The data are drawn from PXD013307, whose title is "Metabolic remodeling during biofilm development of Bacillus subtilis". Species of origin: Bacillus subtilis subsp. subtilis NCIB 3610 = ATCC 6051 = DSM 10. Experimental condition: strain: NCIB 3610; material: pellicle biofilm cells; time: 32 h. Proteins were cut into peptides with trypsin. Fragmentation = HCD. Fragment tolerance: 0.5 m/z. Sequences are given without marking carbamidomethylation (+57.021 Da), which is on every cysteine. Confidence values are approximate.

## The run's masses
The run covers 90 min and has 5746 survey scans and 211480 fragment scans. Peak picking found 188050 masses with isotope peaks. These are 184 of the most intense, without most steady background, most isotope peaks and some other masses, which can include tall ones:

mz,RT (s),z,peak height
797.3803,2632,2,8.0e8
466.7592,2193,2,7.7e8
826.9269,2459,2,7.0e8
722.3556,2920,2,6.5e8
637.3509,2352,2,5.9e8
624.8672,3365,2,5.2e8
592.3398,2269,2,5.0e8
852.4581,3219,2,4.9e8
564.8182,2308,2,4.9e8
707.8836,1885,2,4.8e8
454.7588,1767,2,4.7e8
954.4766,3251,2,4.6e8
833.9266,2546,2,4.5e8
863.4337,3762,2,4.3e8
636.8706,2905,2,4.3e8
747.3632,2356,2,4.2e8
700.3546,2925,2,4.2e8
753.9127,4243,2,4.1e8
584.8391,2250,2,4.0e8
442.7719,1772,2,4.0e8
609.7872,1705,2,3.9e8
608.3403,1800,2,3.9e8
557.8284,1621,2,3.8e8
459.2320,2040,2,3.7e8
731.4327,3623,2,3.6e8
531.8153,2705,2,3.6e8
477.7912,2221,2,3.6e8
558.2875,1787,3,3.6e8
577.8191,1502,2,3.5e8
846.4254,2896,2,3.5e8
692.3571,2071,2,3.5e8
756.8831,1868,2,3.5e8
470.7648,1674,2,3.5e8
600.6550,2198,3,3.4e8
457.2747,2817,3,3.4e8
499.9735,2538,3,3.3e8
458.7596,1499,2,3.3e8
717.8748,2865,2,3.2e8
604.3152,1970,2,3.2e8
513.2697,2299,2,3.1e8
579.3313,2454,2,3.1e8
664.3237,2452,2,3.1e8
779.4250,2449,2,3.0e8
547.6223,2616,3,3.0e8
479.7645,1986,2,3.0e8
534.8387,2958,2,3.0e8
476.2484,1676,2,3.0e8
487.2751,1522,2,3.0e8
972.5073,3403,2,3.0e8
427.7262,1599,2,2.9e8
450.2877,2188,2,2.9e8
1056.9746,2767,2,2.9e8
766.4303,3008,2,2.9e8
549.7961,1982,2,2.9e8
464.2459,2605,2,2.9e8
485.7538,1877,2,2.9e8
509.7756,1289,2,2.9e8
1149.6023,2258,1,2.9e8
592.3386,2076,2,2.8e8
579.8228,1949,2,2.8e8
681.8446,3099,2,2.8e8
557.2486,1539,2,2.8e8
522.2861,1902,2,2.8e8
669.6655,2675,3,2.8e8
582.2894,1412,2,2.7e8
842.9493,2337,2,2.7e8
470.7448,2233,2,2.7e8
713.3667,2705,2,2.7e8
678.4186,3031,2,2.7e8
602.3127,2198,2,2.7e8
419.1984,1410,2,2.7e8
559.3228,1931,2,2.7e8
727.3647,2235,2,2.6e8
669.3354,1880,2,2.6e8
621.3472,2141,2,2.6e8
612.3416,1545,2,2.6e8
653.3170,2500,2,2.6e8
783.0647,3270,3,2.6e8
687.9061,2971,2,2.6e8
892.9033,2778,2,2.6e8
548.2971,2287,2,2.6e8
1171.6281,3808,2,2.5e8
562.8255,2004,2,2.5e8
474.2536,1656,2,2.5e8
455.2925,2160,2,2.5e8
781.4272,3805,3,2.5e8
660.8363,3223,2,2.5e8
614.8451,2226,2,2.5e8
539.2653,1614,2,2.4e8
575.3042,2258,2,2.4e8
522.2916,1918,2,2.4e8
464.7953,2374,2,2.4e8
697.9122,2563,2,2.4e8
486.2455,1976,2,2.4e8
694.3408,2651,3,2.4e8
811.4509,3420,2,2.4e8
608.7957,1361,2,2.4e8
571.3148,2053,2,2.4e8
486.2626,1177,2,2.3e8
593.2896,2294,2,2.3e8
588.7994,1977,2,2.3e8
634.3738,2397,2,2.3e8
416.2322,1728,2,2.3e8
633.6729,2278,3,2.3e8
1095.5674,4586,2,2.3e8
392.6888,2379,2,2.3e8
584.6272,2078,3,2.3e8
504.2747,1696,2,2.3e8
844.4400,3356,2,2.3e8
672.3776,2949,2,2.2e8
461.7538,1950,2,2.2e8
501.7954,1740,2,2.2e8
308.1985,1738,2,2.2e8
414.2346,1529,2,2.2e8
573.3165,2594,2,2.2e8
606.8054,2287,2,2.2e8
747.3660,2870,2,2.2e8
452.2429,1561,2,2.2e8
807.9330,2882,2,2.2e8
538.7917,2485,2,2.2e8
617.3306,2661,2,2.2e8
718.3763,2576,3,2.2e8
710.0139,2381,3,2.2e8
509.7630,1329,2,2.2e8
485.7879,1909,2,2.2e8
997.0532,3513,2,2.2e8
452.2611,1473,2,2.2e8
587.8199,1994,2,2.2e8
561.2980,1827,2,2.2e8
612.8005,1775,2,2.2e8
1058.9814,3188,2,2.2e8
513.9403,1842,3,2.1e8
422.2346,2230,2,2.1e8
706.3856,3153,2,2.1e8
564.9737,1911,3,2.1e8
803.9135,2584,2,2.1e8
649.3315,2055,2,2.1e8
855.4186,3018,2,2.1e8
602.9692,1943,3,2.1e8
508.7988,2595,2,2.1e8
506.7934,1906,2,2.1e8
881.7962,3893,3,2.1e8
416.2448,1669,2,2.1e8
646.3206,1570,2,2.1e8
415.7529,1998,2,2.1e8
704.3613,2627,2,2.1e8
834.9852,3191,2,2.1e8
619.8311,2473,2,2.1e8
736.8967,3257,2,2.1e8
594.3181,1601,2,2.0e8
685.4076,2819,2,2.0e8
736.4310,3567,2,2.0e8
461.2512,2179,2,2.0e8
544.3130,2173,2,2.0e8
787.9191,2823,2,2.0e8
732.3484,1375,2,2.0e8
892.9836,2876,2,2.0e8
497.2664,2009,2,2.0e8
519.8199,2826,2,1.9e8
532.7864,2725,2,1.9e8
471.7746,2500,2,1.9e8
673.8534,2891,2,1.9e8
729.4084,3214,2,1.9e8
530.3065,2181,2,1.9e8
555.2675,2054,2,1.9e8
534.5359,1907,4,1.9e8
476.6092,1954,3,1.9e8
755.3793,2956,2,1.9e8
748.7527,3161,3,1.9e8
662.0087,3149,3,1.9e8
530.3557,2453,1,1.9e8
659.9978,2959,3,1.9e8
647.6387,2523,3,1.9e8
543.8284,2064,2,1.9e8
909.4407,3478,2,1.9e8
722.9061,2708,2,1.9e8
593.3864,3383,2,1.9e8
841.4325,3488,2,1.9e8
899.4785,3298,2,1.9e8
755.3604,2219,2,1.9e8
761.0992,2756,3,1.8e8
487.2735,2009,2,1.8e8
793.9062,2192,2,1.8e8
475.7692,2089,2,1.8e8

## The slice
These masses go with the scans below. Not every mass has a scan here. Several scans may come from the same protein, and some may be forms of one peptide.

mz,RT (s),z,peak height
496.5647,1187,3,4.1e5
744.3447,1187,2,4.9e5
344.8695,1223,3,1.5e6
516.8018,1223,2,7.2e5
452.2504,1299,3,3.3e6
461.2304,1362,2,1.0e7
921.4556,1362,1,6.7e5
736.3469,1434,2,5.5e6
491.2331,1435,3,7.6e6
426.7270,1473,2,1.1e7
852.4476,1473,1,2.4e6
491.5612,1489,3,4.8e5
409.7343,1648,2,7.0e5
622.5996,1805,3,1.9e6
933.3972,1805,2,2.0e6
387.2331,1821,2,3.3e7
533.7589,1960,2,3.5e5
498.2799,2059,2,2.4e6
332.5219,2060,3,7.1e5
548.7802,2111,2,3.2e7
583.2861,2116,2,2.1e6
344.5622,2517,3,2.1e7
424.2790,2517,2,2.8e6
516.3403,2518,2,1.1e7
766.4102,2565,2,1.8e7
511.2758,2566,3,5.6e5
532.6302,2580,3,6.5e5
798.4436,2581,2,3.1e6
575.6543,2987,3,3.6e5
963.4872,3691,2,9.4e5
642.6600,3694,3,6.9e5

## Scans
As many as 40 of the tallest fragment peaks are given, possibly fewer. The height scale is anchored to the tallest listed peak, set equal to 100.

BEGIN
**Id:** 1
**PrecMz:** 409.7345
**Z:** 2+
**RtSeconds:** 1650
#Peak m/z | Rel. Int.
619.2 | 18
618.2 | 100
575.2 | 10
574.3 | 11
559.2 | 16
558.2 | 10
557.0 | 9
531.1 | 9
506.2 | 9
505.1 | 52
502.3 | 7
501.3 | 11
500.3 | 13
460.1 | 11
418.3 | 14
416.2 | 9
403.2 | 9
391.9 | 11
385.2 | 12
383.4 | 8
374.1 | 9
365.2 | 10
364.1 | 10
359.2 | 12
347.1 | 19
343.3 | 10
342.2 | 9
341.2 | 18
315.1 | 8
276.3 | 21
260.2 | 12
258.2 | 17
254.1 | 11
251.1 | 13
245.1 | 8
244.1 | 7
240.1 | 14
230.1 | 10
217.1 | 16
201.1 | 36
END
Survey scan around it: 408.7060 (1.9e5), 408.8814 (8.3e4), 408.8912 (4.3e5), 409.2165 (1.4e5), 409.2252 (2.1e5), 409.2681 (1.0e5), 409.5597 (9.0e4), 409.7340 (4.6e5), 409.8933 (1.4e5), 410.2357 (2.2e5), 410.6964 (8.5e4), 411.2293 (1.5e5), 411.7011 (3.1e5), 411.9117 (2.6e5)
Fragment ions: 347.1 is y3, 418.3 is y4, 505.1 is y5, 618.2 is y6, 201.1 is b2, 244.1 is y5-H2O 2+, 506.2 is y5 isotope, 619.2 is y6 isotope
Shortlist:
* SLLSAAEK - 99%
From: Uncharacterized oxidoreductase YurR (yurR, O32159)

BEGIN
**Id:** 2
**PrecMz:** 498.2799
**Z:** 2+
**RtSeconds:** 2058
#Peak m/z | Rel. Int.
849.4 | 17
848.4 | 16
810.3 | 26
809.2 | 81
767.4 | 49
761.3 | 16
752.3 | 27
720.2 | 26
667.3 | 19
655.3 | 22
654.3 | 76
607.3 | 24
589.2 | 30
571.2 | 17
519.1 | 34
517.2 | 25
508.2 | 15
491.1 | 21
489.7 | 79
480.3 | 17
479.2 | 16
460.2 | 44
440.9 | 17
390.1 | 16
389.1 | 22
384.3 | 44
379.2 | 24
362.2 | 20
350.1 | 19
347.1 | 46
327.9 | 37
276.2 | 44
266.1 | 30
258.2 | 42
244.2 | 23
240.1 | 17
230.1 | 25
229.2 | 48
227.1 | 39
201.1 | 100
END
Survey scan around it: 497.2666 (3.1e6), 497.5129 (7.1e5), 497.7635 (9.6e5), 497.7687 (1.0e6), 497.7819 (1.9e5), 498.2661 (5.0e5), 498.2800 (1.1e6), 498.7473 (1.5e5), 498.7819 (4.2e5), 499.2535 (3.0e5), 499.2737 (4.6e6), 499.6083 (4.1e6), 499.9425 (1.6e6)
Fragment ions: 276.2 is y2, 389.1 is y3, 517.2 is y4, 654.3 is y5, 327.9 is y5 2+, 767.4 is y6, 384.3 is y6 2+, 440.9 is y7 2+, 229.2 is b2, 479.2 is b4, 240.1 is b4 2+, 607.3 is b5, 720.2 is b6, 849.4 is b7, 589.2 is b5-H2O, 201.1 is a2, 655.3 is y5 isotope
Shortlist:
* DLIHQLEK - 99%
From: Uncharacterized oxidoreductase YurR (yurR, O32159)

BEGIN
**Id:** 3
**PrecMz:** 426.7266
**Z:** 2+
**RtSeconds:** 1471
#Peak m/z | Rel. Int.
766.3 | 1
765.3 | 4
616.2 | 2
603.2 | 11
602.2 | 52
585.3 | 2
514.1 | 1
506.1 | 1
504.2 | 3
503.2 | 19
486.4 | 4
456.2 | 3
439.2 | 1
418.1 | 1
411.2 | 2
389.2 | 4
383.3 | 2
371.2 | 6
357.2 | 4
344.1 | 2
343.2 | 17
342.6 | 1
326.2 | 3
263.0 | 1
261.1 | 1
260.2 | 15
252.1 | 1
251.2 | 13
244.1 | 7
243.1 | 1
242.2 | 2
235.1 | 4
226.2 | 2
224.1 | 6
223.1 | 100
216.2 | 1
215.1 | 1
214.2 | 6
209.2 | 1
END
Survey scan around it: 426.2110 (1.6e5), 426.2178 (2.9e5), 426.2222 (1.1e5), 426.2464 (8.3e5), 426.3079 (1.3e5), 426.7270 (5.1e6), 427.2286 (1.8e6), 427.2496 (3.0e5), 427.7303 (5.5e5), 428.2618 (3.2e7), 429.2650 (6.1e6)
Fragment ions: 260.2 is y2, 389.2 is y3, 503.2 is y4, 602.2 is y5, 765.3 is y6, 251.2 is b2, 371.2 is y3-H2O, 223.1 is a2, 504.2 is y4 isotope, 603.2 is y5 isotope, 766.3 is y6 isotope
Shortlist:
* SYVNELK - 98%
From: Probable inactive metalloprotease YmfF (ymfF, O31764)

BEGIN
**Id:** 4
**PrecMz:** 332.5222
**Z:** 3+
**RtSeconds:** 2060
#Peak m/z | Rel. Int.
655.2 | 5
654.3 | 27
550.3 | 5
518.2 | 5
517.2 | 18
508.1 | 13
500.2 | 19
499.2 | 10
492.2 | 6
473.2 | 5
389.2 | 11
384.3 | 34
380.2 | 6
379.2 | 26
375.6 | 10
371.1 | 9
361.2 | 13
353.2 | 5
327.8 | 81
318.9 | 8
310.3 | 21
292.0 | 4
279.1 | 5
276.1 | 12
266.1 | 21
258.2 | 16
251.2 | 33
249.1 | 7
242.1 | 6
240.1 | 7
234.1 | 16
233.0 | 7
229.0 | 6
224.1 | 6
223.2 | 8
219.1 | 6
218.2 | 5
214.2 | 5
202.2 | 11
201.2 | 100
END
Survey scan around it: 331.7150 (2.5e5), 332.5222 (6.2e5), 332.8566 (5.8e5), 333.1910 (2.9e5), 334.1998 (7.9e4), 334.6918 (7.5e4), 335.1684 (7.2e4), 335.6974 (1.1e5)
The same neutral mass as scan 2, in a different charge state and at about the same time. Recurring here: that scan's b2, b4 2+, y2, y3, y4, y5, y5 2+ and y6 2+.
Fragment ions: 276.1 is y2, 389.2 is y3, 517.2 is y4, 654.3 is y5, 327.8 is y5 2+, 384.3 is y6 2+, 229.0 is b2, 240.1 is b4 2+, 361.2 is b6 2+, 258.2 is y2-H2O, 371.1 is y3-H2O, 500.2 is y4-NH3, 318.9 is y5-H2O 2+, 201.2 is a2, 518.2 is y4 isotope, 655.2 is y5 isotope
Shortlist:
* DLIHQLEK - 99%
From: Uncharacterized oxidoreductase YurR (yurR, O32159)

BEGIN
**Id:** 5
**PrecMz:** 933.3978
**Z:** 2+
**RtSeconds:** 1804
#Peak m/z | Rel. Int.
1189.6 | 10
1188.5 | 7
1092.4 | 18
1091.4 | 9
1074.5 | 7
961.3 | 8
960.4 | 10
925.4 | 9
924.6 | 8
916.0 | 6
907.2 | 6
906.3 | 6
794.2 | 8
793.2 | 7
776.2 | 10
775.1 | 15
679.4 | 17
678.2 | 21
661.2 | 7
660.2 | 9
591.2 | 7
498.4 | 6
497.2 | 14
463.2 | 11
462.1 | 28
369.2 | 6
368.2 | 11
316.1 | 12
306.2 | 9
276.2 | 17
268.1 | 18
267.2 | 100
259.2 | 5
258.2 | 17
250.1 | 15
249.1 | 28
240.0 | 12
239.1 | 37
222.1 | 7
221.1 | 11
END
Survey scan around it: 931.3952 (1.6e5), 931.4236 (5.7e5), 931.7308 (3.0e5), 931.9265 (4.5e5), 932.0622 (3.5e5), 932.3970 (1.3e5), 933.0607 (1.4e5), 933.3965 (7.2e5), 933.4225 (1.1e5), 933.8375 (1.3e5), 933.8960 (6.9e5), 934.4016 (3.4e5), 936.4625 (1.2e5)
Fragment ions: 276.2 is y2, 462.1 is y3, 591.2 is y4, 678.2 is y5, 793.2 is y6, 906.3 is y7, 1091.4 is y9, 267.2 is b2, 368.2 is b3, 497.2 is b4, 660.2 is b5, 775.1 is b6, 960.4 is b8, 258.2 is y2-H2O, 1074.5 is y9-NH3, 249.1 is b2-H2O, 239.1 is a2, 924.6 is precursor-H2O 2+, 463.2 is y3 isotope
Shortlist:
* HETEYDGQLDSEWEK - 99%
From: HTH-type transcriptional regulator SinR (sinR, P06533)

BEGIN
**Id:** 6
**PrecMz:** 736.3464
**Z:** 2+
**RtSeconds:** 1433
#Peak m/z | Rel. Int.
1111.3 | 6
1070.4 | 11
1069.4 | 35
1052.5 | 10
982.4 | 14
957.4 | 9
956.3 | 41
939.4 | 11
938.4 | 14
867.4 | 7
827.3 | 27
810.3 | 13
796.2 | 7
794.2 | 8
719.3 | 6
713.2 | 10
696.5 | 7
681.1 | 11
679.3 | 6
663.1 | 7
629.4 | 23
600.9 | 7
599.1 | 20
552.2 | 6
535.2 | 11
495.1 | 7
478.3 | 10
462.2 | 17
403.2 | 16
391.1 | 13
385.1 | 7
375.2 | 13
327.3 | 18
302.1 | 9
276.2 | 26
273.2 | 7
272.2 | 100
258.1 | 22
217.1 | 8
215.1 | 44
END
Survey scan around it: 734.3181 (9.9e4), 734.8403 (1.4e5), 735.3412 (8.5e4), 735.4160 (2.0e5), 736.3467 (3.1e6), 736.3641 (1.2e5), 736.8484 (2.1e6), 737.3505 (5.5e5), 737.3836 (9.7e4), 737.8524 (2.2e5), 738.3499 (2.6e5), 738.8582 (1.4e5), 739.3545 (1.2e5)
Fragment ions: 276.2 is y2, 391.1 is y3, 462.2 is y4, 599.1 is y5, 713.2 is y6, 827.3 is y7, 956.3 is y8, 1069.4 is y9, 535.2 is y9 2+, 600.9 is y10 2+, 629.4 is y11 2+, 215.1 is b2, 272.2 is b3, 403.2 is b4, 258.1 is y2-H2O, 810.3 is y7-NH3, 938.4 is y8-H2O, 1052.5 is y9-NH3, 385.1 is b4-H2O, 375.2 is a4, 982.4 is a9, 957.4 is y8 isotope, 1070.4 is y9 isotope
Shortlist:
* TLGMIENNHADEK - 99%
From: Probable inactive metalloprotease YmfF (ymfF, O31764)

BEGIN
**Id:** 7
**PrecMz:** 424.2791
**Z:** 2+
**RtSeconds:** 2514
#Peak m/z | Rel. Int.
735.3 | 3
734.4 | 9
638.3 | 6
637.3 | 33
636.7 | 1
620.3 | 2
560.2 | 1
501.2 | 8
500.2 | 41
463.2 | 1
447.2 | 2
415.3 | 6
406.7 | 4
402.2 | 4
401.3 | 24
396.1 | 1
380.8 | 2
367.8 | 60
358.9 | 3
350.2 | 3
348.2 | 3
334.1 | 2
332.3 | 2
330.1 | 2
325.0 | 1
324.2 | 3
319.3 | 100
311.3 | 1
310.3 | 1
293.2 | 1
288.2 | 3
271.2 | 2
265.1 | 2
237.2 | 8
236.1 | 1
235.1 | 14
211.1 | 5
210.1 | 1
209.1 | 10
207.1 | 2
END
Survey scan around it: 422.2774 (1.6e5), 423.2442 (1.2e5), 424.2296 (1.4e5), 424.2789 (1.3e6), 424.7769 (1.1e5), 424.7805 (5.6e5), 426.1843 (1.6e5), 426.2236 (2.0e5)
Fragment ions: 288.2 is y2, 401.3 is y3, 500.2 is y4, 637.3 is y5, 319.3 is y5 2+, 734.4 is y6, 367.8 is y6 2+, 211.1 is b2, 348.2 is b3, 330.1 is b3-H2O, 415.3 is precursor-H2O 2+, 402.2 is y3 isotope, 501.2 is y4 isotope, 638.3 is y5 isotope, 735.3 is y6 isotope
Shortlist:
* LPHVLLR - 99%
From: Probable inactive metalloprotease YmfF (ymfF, O31764)

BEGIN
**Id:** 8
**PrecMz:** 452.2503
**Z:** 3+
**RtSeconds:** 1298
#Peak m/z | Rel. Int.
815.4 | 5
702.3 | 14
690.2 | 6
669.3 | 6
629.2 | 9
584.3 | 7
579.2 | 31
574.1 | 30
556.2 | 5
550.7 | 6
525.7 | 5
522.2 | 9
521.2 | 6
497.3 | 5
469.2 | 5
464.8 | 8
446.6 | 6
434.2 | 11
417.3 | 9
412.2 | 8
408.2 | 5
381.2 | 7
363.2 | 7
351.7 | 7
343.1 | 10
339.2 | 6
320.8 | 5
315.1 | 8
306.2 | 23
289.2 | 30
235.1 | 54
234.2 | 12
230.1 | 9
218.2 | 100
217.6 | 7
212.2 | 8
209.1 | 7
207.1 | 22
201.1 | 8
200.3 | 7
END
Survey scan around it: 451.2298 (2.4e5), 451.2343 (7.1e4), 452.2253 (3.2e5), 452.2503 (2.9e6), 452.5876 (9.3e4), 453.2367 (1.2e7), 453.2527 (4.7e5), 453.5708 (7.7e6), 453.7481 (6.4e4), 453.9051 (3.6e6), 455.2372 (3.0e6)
Fragment ions: 234.2 is y2, 521.2 is y5, 522.2 is y10 2+, 497.3 is b5, 584.3 is b6
Shortlist:
* RVGAISIHTDASK - 35%
From: Uncharacterized oxidoreductase YurR (yurR, O32159), if the peptide is right

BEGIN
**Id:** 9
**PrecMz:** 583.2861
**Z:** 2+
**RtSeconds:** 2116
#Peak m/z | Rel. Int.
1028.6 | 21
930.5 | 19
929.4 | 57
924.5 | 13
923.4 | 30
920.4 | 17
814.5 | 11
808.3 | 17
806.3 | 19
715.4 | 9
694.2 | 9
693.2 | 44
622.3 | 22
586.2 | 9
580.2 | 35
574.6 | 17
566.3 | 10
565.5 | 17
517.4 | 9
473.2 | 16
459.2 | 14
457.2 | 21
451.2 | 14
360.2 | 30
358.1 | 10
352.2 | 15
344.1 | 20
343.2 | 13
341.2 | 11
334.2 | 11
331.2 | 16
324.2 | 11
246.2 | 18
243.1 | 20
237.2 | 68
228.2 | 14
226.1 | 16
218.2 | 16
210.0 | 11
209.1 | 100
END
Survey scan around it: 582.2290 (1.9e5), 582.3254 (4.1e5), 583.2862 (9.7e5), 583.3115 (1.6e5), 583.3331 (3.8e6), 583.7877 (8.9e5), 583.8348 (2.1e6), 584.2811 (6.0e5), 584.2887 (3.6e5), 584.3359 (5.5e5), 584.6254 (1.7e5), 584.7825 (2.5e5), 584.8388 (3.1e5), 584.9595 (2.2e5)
Fragment ions: 218.2 is y2, 331.2 is y3, 459.2 is y4, 622.3 is y5, 808.3 is y6, 923.4 is y7, 243.1 is b2, 358.1 is b3, 226.1 is b2-NH3, 341.2 is b3-NH3, 924.5 is y7 isotope
Shortlist:
* NQDWYQLAK - 99%
From: Uncharacterized oxidoreductase YurR (yurR, O32159)

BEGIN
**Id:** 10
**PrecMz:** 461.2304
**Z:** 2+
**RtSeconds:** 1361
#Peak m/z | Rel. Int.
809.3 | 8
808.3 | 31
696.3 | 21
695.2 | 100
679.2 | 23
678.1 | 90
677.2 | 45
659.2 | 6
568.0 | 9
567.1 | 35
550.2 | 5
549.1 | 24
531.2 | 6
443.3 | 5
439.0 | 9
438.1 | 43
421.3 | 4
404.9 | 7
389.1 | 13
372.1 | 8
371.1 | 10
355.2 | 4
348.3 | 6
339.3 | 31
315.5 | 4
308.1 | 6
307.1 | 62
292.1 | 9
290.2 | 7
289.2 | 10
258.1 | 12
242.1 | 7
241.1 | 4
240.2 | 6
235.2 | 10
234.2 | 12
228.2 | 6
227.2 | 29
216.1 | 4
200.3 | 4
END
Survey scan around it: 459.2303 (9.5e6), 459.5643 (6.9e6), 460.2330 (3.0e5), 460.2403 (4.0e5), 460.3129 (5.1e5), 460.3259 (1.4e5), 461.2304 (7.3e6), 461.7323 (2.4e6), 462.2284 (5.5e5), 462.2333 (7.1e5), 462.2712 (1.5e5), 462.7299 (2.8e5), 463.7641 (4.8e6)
Fragment ions: 307.1 is y2, 438.1 is y3, 567.1 is y4, 695.2 is y5, 348.3 is y5 2+, 808.3 is y6, 404.9 is y6 2+, 227.2 is b2, 355.2 is b3, 289.2 is y2-H2O, 549.1 is y4-H2O, 439.0 is y3 isotope, 568.0 is y4 isotope, 696.3 is y5 isotope, 809.3 is y6 isotope
Shortlist:
* LIQEMCK - 99%
From: Probable inactive metalloprotease YmfF (ymfF, O31764)

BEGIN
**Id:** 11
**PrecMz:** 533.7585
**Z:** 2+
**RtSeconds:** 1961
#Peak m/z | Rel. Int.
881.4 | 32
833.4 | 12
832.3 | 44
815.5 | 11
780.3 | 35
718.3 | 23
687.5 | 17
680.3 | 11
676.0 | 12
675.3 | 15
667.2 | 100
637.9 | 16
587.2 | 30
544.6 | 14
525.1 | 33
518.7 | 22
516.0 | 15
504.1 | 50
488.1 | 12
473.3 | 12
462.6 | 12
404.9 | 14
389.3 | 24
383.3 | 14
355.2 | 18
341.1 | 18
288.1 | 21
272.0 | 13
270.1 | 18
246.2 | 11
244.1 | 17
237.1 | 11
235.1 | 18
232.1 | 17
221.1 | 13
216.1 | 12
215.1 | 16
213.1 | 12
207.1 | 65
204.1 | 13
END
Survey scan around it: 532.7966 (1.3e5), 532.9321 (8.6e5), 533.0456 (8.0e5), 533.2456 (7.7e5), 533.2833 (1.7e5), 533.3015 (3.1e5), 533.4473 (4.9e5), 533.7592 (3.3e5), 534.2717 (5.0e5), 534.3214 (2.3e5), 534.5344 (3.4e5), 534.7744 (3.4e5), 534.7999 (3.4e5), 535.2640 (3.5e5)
Fragment ions: 232.1 is y2, 473.3 is y4, 237.1 is y4 2+, 587.2 is y5, 718.3 is y6, 832.3 is y7, 235.1 is b2, 207.1 is a2, 525.1 is precursor-H2O 2+, 833.4 is y7 isotope
Shortlist:
* SFNMNQLGR - 99%
From: Probable oxidoreductase YoaE (yoaE, C0SP82)

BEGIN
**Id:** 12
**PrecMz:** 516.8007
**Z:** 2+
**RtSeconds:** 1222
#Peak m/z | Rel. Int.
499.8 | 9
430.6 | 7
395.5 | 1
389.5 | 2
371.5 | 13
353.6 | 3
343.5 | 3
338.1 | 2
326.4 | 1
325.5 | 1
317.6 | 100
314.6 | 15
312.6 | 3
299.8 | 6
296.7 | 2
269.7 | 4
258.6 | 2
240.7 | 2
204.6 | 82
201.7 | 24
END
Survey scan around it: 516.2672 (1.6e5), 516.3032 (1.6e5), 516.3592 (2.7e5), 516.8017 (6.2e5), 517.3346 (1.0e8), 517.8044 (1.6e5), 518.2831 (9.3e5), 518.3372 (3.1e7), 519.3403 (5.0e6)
Fragment ions: -
Shortlist:
* HGGLTAHIVK - 60%
From: Probable inactive metalloprotease YmfF (ymfF, O31764), if the peptide is right

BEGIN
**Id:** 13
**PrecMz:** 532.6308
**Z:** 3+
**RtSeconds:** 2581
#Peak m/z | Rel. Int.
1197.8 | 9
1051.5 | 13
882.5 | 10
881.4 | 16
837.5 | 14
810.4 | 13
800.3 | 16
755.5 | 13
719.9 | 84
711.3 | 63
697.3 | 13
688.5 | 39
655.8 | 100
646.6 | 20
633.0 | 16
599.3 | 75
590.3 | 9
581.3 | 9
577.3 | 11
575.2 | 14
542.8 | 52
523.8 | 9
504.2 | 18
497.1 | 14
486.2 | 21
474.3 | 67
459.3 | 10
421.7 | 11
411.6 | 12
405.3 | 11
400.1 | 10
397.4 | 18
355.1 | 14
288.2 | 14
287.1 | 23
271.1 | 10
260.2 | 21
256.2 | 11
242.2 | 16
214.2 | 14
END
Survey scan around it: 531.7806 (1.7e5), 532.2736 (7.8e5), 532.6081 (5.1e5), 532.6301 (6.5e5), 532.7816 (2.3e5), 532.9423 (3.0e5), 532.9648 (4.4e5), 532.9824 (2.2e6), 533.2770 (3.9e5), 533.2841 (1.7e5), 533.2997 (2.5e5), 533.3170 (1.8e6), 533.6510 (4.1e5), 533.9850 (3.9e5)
Fragment ions: 405.3 is y3, 504.2 is y4, 575.2 is y5, 256.2 is b3, 355.1 is b4, 711.3 is b16 2+, 486.2 is y4-H2O, 697.3 is y15-H2O 2+
Shortlist:
* ALAVAPGLADAAAVETR - 90%
From: Uncharacterized oxidoreductase YurR (yurR, O32159)

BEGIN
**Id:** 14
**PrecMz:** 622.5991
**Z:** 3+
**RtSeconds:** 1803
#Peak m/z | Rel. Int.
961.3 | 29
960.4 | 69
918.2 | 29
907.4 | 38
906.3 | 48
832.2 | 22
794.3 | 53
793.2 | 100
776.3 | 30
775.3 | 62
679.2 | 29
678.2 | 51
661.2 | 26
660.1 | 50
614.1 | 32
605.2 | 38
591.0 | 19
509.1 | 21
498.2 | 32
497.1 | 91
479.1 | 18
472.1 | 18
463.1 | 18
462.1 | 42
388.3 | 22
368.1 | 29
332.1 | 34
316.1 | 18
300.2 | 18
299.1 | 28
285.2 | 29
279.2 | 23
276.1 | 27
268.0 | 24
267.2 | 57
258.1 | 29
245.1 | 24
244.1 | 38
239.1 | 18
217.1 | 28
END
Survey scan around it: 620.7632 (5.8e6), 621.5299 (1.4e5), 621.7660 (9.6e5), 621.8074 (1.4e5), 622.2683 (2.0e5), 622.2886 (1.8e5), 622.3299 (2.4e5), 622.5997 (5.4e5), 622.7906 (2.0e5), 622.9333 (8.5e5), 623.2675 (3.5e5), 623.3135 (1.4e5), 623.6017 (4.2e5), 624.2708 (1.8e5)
Same neutral mass as scan 5, in a different charge state and at about the same time. The peaks in common include scan 5's b6, b8, y2, y3, y4, y5, y6 and y7.
Fragment ions: 276.1 is y2, 462.1 is y3, 591.0 is y4, 678.2 is y5, 793.2 is y6, 906.3 is y7, 267.2 is b2, 368.1 is b3, 497.1 is b4, 660.1 is b5, 775.3 is b6, 388.3 is b6 2+, 832.2 is b7, 960.4 is b8, 258.1 is y2-H2O, 479.1 is b4-H2O, 239.1 is a2, 472.1 is b8-NH3 2+ or b8-H2O 2+, 463.1 is y3 isotope, 498.2 is b4 isotope, 661.2 is b5 isotope, 679.2 is y5 isotope, 776.3 is b6 isotope, 794.3 is y6 isotope, 961.3 is b8 isotope
Shortlist:
* HETEYDGQLDSEWEK - 99%
From: HTH-type transcriptional regulator SinR (sinR, P06533)

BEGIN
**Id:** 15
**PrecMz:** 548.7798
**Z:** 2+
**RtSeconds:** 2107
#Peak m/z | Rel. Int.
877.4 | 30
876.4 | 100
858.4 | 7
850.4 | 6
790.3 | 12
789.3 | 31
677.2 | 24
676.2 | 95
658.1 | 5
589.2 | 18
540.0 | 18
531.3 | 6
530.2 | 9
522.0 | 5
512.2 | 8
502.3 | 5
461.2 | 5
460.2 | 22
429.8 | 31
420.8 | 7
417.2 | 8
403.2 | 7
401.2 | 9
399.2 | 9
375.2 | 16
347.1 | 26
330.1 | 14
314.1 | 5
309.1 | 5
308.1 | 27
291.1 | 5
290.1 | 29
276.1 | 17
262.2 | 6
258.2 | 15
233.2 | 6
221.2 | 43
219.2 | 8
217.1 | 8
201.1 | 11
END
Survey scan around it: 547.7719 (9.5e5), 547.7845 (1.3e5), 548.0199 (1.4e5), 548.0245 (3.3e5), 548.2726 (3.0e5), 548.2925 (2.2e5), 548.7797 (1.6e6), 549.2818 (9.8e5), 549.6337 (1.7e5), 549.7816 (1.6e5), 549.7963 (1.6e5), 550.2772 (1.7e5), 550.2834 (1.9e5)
Fragment ions: 276.1 is y2, 347.1 is y3, 460.2 is y4, 589.2 is y5, 676.2 is y6, 789.3 is y7, 876.4 is y8, 221.2 is b2, 308.1 is b3, 258.2 is y2-H2O, 330.1 is y3-NH3, 858.4 is y8-H2O, 429.8 is y8-H2O 2+, 290.1 is b3-H2O, 403.2 is b4-H2O, 540.0 is precursor-H2O 2+, 461.2 is y4 isotope, 677.2 is y6 isotope, 790.3 is y7 isotope, 877.4 is y8 isotope
Shortlist:
* GYSLSELAEK - 99%
From: HTH-type transcriptional regulator SinR (sinR, P06533)

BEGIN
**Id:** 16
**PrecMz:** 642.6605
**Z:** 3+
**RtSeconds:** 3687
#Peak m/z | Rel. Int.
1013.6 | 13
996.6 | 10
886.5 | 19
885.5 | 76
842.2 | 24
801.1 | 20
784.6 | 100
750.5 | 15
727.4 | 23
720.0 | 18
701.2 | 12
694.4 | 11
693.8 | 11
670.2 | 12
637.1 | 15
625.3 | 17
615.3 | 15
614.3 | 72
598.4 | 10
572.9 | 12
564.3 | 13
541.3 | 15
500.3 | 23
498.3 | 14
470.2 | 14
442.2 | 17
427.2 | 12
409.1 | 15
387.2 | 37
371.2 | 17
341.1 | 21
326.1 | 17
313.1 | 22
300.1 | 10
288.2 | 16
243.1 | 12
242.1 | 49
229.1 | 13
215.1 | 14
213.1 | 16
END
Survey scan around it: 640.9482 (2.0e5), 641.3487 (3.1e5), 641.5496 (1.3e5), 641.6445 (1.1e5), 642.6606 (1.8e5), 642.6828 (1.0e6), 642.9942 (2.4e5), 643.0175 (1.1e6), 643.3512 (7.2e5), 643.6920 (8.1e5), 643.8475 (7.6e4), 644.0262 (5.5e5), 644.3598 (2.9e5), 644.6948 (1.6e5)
Fragment ions: 564.3 is y4, 701.2 is y5, 572.9 is y9 2+, 693.8 is y11 2+, 750.5 is y12 2+, 801.1 is y13 2+, 213.1 is b2, 326.1 is b3, 427.2 is b4
Shortlist:
* DPLTIIEQAEDHFIER - 99%
From: Putative HTH-type transcriptional regulator YvaV (yvaV, C0SPB8)

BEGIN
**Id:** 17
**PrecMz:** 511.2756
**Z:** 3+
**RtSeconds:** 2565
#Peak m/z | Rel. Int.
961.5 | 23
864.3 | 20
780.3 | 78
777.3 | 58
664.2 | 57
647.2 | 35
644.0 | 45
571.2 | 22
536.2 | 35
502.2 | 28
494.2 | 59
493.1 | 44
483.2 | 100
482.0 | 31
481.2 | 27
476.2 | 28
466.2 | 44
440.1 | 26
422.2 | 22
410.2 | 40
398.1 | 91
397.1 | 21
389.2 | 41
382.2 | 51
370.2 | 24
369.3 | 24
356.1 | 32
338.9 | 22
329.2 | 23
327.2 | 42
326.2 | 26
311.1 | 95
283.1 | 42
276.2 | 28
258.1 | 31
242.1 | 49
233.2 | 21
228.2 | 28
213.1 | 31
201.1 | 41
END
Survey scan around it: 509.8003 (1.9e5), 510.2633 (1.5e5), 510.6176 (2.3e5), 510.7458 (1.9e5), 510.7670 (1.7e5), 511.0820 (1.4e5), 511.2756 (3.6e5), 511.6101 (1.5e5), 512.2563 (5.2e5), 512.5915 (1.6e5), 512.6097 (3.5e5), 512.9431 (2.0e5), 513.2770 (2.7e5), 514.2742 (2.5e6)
Fragment ions: 276.2 is y2, 389.2 is y3, 536.2 is y4, 664.2 is y5, 777.3 is y6, 864.3 is y7, 961.5 is y8, 481.2 is y8 2+, 228.2 is b2, 356.1 is b3, 571.2 is b5, 440.1 is b4-NH3, 369.3 is b7-H2O 2+
Shortlist:
* NLQTNPSIQFLEK - 99%
From: HTH-type transcriptional regulator SinR (sinR, P06533)

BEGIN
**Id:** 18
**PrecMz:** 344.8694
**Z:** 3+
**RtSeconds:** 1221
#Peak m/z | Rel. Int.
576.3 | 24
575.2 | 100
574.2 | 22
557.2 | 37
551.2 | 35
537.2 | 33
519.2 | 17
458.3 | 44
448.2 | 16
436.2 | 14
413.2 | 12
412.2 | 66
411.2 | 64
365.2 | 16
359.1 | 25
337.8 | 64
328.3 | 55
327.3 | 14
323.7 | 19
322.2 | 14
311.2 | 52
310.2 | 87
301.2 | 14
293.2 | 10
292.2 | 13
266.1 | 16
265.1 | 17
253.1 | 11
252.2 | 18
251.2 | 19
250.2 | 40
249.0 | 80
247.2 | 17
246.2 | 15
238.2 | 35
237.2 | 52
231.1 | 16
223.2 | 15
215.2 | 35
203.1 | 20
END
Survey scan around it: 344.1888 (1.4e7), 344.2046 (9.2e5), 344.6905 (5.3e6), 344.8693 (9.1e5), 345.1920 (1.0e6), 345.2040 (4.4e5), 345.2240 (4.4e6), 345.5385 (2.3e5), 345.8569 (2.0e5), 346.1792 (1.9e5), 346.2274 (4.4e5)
Fragment ions: 246.2 is y2, 359.1 is y3, 365.2 is b4, 537.2 is b6, 337.8 is b7 2+, 448.2 is y9 2+ or b5-H2O
Shortlist:
* HGGLTAHIVK - 98%
From: Probable inactive metalloprotease YmfF (ymfF, O31764)

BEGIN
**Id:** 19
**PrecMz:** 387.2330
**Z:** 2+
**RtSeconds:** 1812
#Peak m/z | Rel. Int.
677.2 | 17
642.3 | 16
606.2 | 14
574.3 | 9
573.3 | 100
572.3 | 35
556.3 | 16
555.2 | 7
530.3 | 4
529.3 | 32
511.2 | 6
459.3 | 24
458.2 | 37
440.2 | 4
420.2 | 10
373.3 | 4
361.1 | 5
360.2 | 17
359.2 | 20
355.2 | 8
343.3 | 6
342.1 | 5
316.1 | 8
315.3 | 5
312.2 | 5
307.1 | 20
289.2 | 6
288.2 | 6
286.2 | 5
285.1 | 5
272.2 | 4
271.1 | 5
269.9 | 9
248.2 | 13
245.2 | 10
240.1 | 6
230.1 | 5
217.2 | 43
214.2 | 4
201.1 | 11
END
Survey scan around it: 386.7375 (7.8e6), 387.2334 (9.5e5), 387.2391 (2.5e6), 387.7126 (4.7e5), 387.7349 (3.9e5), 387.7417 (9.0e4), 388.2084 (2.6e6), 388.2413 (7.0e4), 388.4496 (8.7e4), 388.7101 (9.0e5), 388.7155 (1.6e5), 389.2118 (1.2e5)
Fragment ions: 248.2 is y2, 458.2 is y4, 529.3 is y5, 642.3 is y6, 245.2 is b2, 316.1 is b3, 343.3 is y3-H2O, 440.2 is y4-H2O, 511.2 is y5-H2O, 217.2 is a2, 288.2 is a3, 530.3 is y5 isotope
Shortlist:
* MLAPLTK - 98%
From: Probable inactive metalloprotease YmfF (ymfF, O31764)

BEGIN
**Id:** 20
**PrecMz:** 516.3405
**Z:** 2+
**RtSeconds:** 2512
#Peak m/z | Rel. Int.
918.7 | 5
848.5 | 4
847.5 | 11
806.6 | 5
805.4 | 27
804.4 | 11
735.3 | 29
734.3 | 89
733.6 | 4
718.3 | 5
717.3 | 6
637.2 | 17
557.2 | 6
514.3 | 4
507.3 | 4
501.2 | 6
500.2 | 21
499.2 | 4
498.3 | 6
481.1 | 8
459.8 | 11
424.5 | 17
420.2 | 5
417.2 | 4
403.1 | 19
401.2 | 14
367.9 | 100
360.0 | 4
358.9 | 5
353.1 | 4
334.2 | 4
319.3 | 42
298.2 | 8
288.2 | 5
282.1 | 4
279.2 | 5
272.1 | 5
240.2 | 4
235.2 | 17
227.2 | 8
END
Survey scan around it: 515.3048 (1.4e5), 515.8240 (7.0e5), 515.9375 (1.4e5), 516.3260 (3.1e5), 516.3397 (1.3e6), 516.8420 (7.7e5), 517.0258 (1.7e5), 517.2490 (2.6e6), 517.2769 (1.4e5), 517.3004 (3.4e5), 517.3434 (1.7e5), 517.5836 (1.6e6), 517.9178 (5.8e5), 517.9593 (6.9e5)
Compared with scan 7, this peptide measures about 184.12 Da heavier. The two peak together, so the shorter may have broken off the longer in the ion source. Recurring here: that scan's y2, y3, y4, y5, y5 2+, y6 and y6 2+.
Fragment ions: 288.2 is y2, 401.2 is y3, 500.2 is y4, 637.2 is y5, 319.3 is y5 2+, 734.3 is y6, 367.9 is y6 2+, 847.5 is y7, 424.5 is y7 2+, 298.2 is b3, 717.3 is y6-NH3, 514.3 is b5-H2O, 507.3 is precursor-H2O 2+, 501.2 is y4 isotope, 735.3 is y6 isotope, 848.5 is y7 isotope
Shortlist:
* ALLPHVLLR - 99%
From: Probable inactive metalloprotease YmfF (ymfF, O31764)

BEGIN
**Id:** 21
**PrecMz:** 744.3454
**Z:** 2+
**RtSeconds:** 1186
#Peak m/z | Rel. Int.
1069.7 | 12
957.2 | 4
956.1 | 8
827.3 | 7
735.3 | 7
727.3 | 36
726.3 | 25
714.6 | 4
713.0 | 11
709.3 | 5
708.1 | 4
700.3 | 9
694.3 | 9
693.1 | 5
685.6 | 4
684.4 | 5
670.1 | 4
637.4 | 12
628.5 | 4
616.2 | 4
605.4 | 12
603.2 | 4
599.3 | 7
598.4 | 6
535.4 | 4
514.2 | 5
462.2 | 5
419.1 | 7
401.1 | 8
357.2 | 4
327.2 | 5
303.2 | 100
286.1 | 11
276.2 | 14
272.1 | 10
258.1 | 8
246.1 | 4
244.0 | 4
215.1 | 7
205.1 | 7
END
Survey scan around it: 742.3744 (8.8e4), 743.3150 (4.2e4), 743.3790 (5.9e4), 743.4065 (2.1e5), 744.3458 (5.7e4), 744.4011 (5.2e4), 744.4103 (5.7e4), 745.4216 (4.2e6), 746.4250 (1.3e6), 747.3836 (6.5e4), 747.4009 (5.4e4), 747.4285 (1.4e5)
Compared with scan 6, this peptide measures about 16.00 Da heavier. The peaks in common include scan 6's b2, b3, y2, y4, y5, y7 and y9 2+. Moved by the same mass, divided by the ion's charge: scan 6's b4 to 419.1, y11 2+ to 637.4.
Fragment ions: 276.2 is y2, 462.2 is y4, 599.3 is y5, 357.2 is y6 2+, 827.3 is y7, 535.4 is y9 2+, 637.4 is y11 2+, 694.3 is y12 2+, 215.1 is b2, 272.1 is b3, 419.1 is b4, 258.1 is y2-H2O, 401.1 is b4-H2O, 514.2 is b5-H2O, 244.0 is a3, 735.3 is precursor-H2O 2+
Shortlist:
* TLGM[Oxidation]IENNHADEK - 99%
From: Probable inactive metalloprotease YmfF (ymfF, O31764)

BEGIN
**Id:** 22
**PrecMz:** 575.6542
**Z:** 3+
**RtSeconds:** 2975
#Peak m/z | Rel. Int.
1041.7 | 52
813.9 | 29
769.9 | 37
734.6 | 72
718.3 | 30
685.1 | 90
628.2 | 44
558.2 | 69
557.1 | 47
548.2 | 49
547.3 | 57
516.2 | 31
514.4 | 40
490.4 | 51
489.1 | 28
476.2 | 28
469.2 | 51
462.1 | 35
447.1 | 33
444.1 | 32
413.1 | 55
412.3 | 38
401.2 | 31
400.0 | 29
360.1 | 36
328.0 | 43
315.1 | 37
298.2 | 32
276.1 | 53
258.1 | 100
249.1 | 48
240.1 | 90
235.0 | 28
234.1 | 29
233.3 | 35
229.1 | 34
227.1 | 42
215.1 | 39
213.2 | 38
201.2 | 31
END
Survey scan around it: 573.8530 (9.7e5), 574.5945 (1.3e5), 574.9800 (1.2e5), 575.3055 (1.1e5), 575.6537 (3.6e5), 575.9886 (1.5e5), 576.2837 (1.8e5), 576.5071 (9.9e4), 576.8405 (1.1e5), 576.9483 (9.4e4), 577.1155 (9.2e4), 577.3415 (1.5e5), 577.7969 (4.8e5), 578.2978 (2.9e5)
Fragment ions: 276.1 is y2, 718.3 is y6, 1041.7 is y9, 628.2 is y11 2+, 685.1 is y12 2+, 734.6 is y13 2+, 769.9 is y14 2+, 813.9 is y15 2+, 258.1 is b3
Shortlist:
* VSAVLDVSVHTLLDEK - 99%
From: HTH-type transcriptional regulator SinR (sinR, P06533)

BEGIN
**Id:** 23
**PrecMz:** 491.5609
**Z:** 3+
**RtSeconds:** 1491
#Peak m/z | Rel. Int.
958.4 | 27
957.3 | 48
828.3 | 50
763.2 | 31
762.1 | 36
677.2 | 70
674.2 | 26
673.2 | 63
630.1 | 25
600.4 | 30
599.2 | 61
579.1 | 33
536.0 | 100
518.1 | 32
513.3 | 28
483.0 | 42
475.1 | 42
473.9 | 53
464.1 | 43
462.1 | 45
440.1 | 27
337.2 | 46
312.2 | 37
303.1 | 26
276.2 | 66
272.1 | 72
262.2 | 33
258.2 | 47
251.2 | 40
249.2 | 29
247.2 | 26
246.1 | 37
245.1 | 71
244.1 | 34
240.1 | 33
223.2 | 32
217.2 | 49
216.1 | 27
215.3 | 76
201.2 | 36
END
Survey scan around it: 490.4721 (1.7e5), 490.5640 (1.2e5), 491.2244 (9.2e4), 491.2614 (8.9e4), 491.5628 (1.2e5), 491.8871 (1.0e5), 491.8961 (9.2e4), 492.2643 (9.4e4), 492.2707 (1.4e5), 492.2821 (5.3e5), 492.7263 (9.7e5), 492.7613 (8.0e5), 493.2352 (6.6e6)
Relative to scan 6, the neutral mass is about 0.98 Da heavier. The peaks in common include scan 6's b3, y2, y4 and y5.
Fragment ions: 276.2 is y2, 462.1 is y4, 599.2 is y5, 828.3 is y7, 957.3 is y8, 536.0 is y9 2+, 630.1 is y11 2+, 272.1 is b3, 244.1 is a3, 600.4 is y5 isotope, 958.4 is y8 isotope
Shortlist:
* TLGMIENN[Deamidated]HADEK - 50%
* TLGMIEN[Deamidated]NHADEK - 40%
Same sequence; the site is what is uncertain.
From: Probable inactive metalloprotease YmfF (ymfF, O31764)

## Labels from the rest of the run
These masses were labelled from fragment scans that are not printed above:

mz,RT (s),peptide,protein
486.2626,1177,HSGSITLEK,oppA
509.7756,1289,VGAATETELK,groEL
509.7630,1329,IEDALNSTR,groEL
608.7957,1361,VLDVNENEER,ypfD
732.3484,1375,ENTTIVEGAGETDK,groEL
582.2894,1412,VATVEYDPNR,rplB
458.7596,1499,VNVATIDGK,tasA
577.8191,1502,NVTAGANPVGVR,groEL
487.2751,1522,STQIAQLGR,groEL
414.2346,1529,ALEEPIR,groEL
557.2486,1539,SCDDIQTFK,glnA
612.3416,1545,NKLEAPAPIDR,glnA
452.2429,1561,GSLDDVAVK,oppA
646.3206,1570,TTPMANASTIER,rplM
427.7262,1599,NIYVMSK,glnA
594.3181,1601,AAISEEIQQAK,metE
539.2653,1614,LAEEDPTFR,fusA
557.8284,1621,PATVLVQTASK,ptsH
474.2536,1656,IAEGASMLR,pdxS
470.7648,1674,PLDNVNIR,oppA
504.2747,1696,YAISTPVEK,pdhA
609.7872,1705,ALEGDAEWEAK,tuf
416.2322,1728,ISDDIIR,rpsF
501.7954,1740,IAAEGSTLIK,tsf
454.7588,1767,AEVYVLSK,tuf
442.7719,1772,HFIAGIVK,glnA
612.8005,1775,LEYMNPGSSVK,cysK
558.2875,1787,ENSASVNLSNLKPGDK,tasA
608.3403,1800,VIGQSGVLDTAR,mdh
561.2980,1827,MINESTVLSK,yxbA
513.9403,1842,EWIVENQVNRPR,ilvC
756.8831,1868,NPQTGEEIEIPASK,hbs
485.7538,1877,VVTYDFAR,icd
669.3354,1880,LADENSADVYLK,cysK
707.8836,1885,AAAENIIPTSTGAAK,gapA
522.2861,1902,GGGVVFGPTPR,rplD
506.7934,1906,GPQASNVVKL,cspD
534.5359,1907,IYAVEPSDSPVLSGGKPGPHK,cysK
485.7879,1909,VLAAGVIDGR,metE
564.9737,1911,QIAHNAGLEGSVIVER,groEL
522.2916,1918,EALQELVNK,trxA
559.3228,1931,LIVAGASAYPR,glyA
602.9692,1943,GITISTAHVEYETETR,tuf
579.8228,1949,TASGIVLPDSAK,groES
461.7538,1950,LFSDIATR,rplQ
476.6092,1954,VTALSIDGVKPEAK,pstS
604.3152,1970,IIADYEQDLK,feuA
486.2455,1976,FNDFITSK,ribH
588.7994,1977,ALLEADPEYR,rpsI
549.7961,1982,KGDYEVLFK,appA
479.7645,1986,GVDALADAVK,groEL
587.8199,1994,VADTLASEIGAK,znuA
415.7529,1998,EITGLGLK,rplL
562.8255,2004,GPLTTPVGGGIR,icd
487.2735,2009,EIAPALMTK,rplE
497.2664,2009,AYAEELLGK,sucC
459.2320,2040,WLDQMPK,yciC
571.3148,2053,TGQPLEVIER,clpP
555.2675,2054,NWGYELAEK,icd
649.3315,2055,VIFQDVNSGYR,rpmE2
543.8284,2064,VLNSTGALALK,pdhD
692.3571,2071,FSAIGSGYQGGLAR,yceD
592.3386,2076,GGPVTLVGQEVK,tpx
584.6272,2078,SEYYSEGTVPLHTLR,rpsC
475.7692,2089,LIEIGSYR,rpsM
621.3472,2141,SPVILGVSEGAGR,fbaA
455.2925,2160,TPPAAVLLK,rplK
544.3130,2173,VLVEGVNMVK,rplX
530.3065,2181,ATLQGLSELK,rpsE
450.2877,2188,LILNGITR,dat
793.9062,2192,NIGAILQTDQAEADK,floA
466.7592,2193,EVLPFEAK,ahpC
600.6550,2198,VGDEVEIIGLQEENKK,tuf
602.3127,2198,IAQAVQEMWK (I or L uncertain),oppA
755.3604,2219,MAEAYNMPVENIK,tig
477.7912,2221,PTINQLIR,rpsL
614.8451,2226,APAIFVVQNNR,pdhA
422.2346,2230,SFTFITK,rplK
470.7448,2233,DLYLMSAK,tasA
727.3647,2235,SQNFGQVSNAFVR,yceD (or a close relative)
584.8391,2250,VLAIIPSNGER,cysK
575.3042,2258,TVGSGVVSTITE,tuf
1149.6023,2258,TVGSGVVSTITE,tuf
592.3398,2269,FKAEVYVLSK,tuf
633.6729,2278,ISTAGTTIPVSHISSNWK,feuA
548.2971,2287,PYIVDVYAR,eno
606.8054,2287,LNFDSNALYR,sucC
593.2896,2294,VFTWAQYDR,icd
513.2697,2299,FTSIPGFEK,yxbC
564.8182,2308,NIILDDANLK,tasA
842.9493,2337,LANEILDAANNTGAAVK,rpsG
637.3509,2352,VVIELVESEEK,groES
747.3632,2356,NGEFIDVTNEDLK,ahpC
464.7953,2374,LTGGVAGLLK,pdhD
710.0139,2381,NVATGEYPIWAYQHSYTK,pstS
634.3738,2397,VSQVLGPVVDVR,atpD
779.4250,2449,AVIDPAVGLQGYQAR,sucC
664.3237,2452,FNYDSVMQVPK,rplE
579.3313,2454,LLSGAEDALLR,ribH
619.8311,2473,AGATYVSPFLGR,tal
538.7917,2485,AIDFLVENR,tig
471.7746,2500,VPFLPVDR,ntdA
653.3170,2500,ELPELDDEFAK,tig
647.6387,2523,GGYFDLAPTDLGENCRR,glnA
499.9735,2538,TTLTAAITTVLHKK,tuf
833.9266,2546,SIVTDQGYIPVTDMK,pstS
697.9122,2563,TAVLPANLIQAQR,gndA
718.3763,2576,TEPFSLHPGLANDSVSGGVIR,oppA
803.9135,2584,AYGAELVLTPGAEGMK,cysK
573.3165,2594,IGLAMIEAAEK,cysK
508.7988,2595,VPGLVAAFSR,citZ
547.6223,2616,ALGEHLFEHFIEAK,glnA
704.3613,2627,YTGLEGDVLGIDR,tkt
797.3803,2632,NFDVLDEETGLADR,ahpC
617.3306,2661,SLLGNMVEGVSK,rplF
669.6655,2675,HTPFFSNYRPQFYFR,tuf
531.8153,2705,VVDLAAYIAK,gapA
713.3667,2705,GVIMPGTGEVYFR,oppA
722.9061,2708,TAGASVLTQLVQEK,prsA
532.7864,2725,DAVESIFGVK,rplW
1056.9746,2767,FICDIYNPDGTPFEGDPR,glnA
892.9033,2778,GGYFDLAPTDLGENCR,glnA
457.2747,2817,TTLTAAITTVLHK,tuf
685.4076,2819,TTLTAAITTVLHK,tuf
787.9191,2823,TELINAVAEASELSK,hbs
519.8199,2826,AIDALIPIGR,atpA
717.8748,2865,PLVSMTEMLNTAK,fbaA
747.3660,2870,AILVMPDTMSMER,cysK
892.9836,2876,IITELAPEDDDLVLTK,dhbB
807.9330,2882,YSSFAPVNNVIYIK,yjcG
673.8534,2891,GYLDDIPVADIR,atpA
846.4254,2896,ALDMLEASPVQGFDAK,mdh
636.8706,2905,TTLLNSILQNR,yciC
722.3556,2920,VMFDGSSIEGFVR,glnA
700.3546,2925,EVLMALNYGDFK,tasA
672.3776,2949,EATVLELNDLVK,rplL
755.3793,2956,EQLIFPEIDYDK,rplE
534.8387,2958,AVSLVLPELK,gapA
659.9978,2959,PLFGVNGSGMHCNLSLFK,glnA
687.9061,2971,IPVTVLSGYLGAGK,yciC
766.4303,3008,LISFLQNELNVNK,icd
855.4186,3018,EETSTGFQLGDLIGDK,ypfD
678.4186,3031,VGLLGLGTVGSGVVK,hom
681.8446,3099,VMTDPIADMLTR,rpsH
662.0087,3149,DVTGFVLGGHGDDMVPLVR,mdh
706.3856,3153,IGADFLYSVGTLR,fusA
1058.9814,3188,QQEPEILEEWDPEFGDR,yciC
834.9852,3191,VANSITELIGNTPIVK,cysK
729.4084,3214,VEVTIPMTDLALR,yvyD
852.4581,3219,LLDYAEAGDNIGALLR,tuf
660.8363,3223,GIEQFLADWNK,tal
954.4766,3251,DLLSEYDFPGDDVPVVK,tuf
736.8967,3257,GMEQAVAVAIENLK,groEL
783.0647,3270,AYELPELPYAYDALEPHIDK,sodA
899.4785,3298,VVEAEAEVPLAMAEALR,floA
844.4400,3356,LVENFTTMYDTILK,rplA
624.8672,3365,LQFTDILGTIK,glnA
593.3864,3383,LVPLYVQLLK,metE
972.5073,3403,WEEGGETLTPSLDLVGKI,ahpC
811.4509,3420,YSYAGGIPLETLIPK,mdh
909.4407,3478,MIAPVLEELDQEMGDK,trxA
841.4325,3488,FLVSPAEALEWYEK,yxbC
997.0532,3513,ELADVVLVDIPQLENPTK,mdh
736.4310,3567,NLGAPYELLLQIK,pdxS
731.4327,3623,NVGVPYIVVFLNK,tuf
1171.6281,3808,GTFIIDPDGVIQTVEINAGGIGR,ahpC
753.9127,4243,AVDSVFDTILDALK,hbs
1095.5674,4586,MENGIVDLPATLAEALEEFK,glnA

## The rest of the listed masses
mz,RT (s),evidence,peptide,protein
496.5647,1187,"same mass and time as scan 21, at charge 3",TLGM[Oxidation]IENNHADEK,ymfF
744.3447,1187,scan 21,TLGM[Oxidation]IENNHADEK,ymfF
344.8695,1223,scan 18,HGGLTAHIVK,ymfF
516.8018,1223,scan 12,HGGLTAHIVK (uncertain),"ymfF, if the peptide is right"
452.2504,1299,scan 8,RVGAISIHTDASK (only a guess),"yurR, if the peptide is right"
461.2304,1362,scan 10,LIQEMCK,ymfF
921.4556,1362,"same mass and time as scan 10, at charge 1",LIQEMCK,ymfF
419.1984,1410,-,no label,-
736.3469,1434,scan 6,TLGMIENNHADEK,ymfF
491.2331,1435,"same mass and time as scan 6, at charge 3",TLGMIENNHADEK,ymfF
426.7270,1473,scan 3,SYVNELK,ymfF
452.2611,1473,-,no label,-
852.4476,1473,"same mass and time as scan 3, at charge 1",SYVNELK,ymfF
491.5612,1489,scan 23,TLGMIENN[Deamidated]HADEK (site uncertain),ymfF
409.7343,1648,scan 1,SLLSAAEK,yurR
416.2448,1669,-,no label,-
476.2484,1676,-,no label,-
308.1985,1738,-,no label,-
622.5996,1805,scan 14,HETEYDGQLDSEWEK,sinR
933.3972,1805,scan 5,HETEYDGQLDSEWEK,sinR
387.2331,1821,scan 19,MLAPLTK,ymfF
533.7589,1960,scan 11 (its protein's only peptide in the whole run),SFNMNQLGR,yoaE (rests on one peptide)
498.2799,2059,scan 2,DLIHQLEK,yurR
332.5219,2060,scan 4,DLIHQLEK,yurR
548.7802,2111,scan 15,GYSLSELAEK,sinR
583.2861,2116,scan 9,NQDWYQLAK,yurR
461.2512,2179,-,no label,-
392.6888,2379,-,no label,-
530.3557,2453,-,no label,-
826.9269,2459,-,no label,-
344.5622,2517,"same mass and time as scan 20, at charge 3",ALLPHVLLR,ymfF
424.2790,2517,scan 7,LPHVLLR,ymfF
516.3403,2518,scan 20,ALLPHVLLR,ymfF
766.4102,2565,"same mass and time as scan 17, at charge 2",NLQTNPSIQFLEK,sinR
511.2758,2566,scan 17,NLQTNPSIQFLEK,sinR
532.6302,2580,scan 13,ALAVAPGLADAAAVETR,yurR
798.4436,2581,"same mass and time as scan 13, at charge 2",ALAVAPGLADAAAVETR,yurR
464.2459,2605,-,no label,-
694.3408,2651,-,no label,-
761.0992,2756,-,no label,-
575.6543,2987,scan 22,VSAVLDVSVHTLLDEK,sinR
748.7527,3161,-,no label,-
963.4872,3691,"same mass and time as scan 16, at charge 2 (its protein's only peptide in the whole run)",DPLTIIEQAEDHFIER,yvaV (rests on one peptide)
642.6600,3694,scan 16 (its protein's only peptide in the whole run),DPLTIIEQAEDHFIER,yvaV (rests on one peptide)
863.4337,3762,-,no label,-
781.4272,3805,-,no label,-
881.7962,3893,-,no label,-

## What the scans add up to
- Scans 1, 2, 4, 9 and 13: 4 peptides of Uncharacterized oxidoreductase YurR (yurR, O32159). These scans cover residues 55-63, 71-78, 159-166 and 289-305 of its 372 residues. Scan 8 may belong here too.
- Scans 3, 6, 7, 10, 18, 19, 20, 21 and 23: 7 peptides of Probable inactive metalloprotease YmfF (ymfF, O31764). These scans cover residues 2-8, 11-20, 33-39, 46-54, 161-167 and 230-242 of its 426 residues. Scan 12 may belong here too.
- Scans 5, 14, 15, 17 and 22: 4 peptides of HTH-type transcriptional regulator SinR (sinR, P06533). These scans cover residues 14-23 and 37-80 of its 111 residues.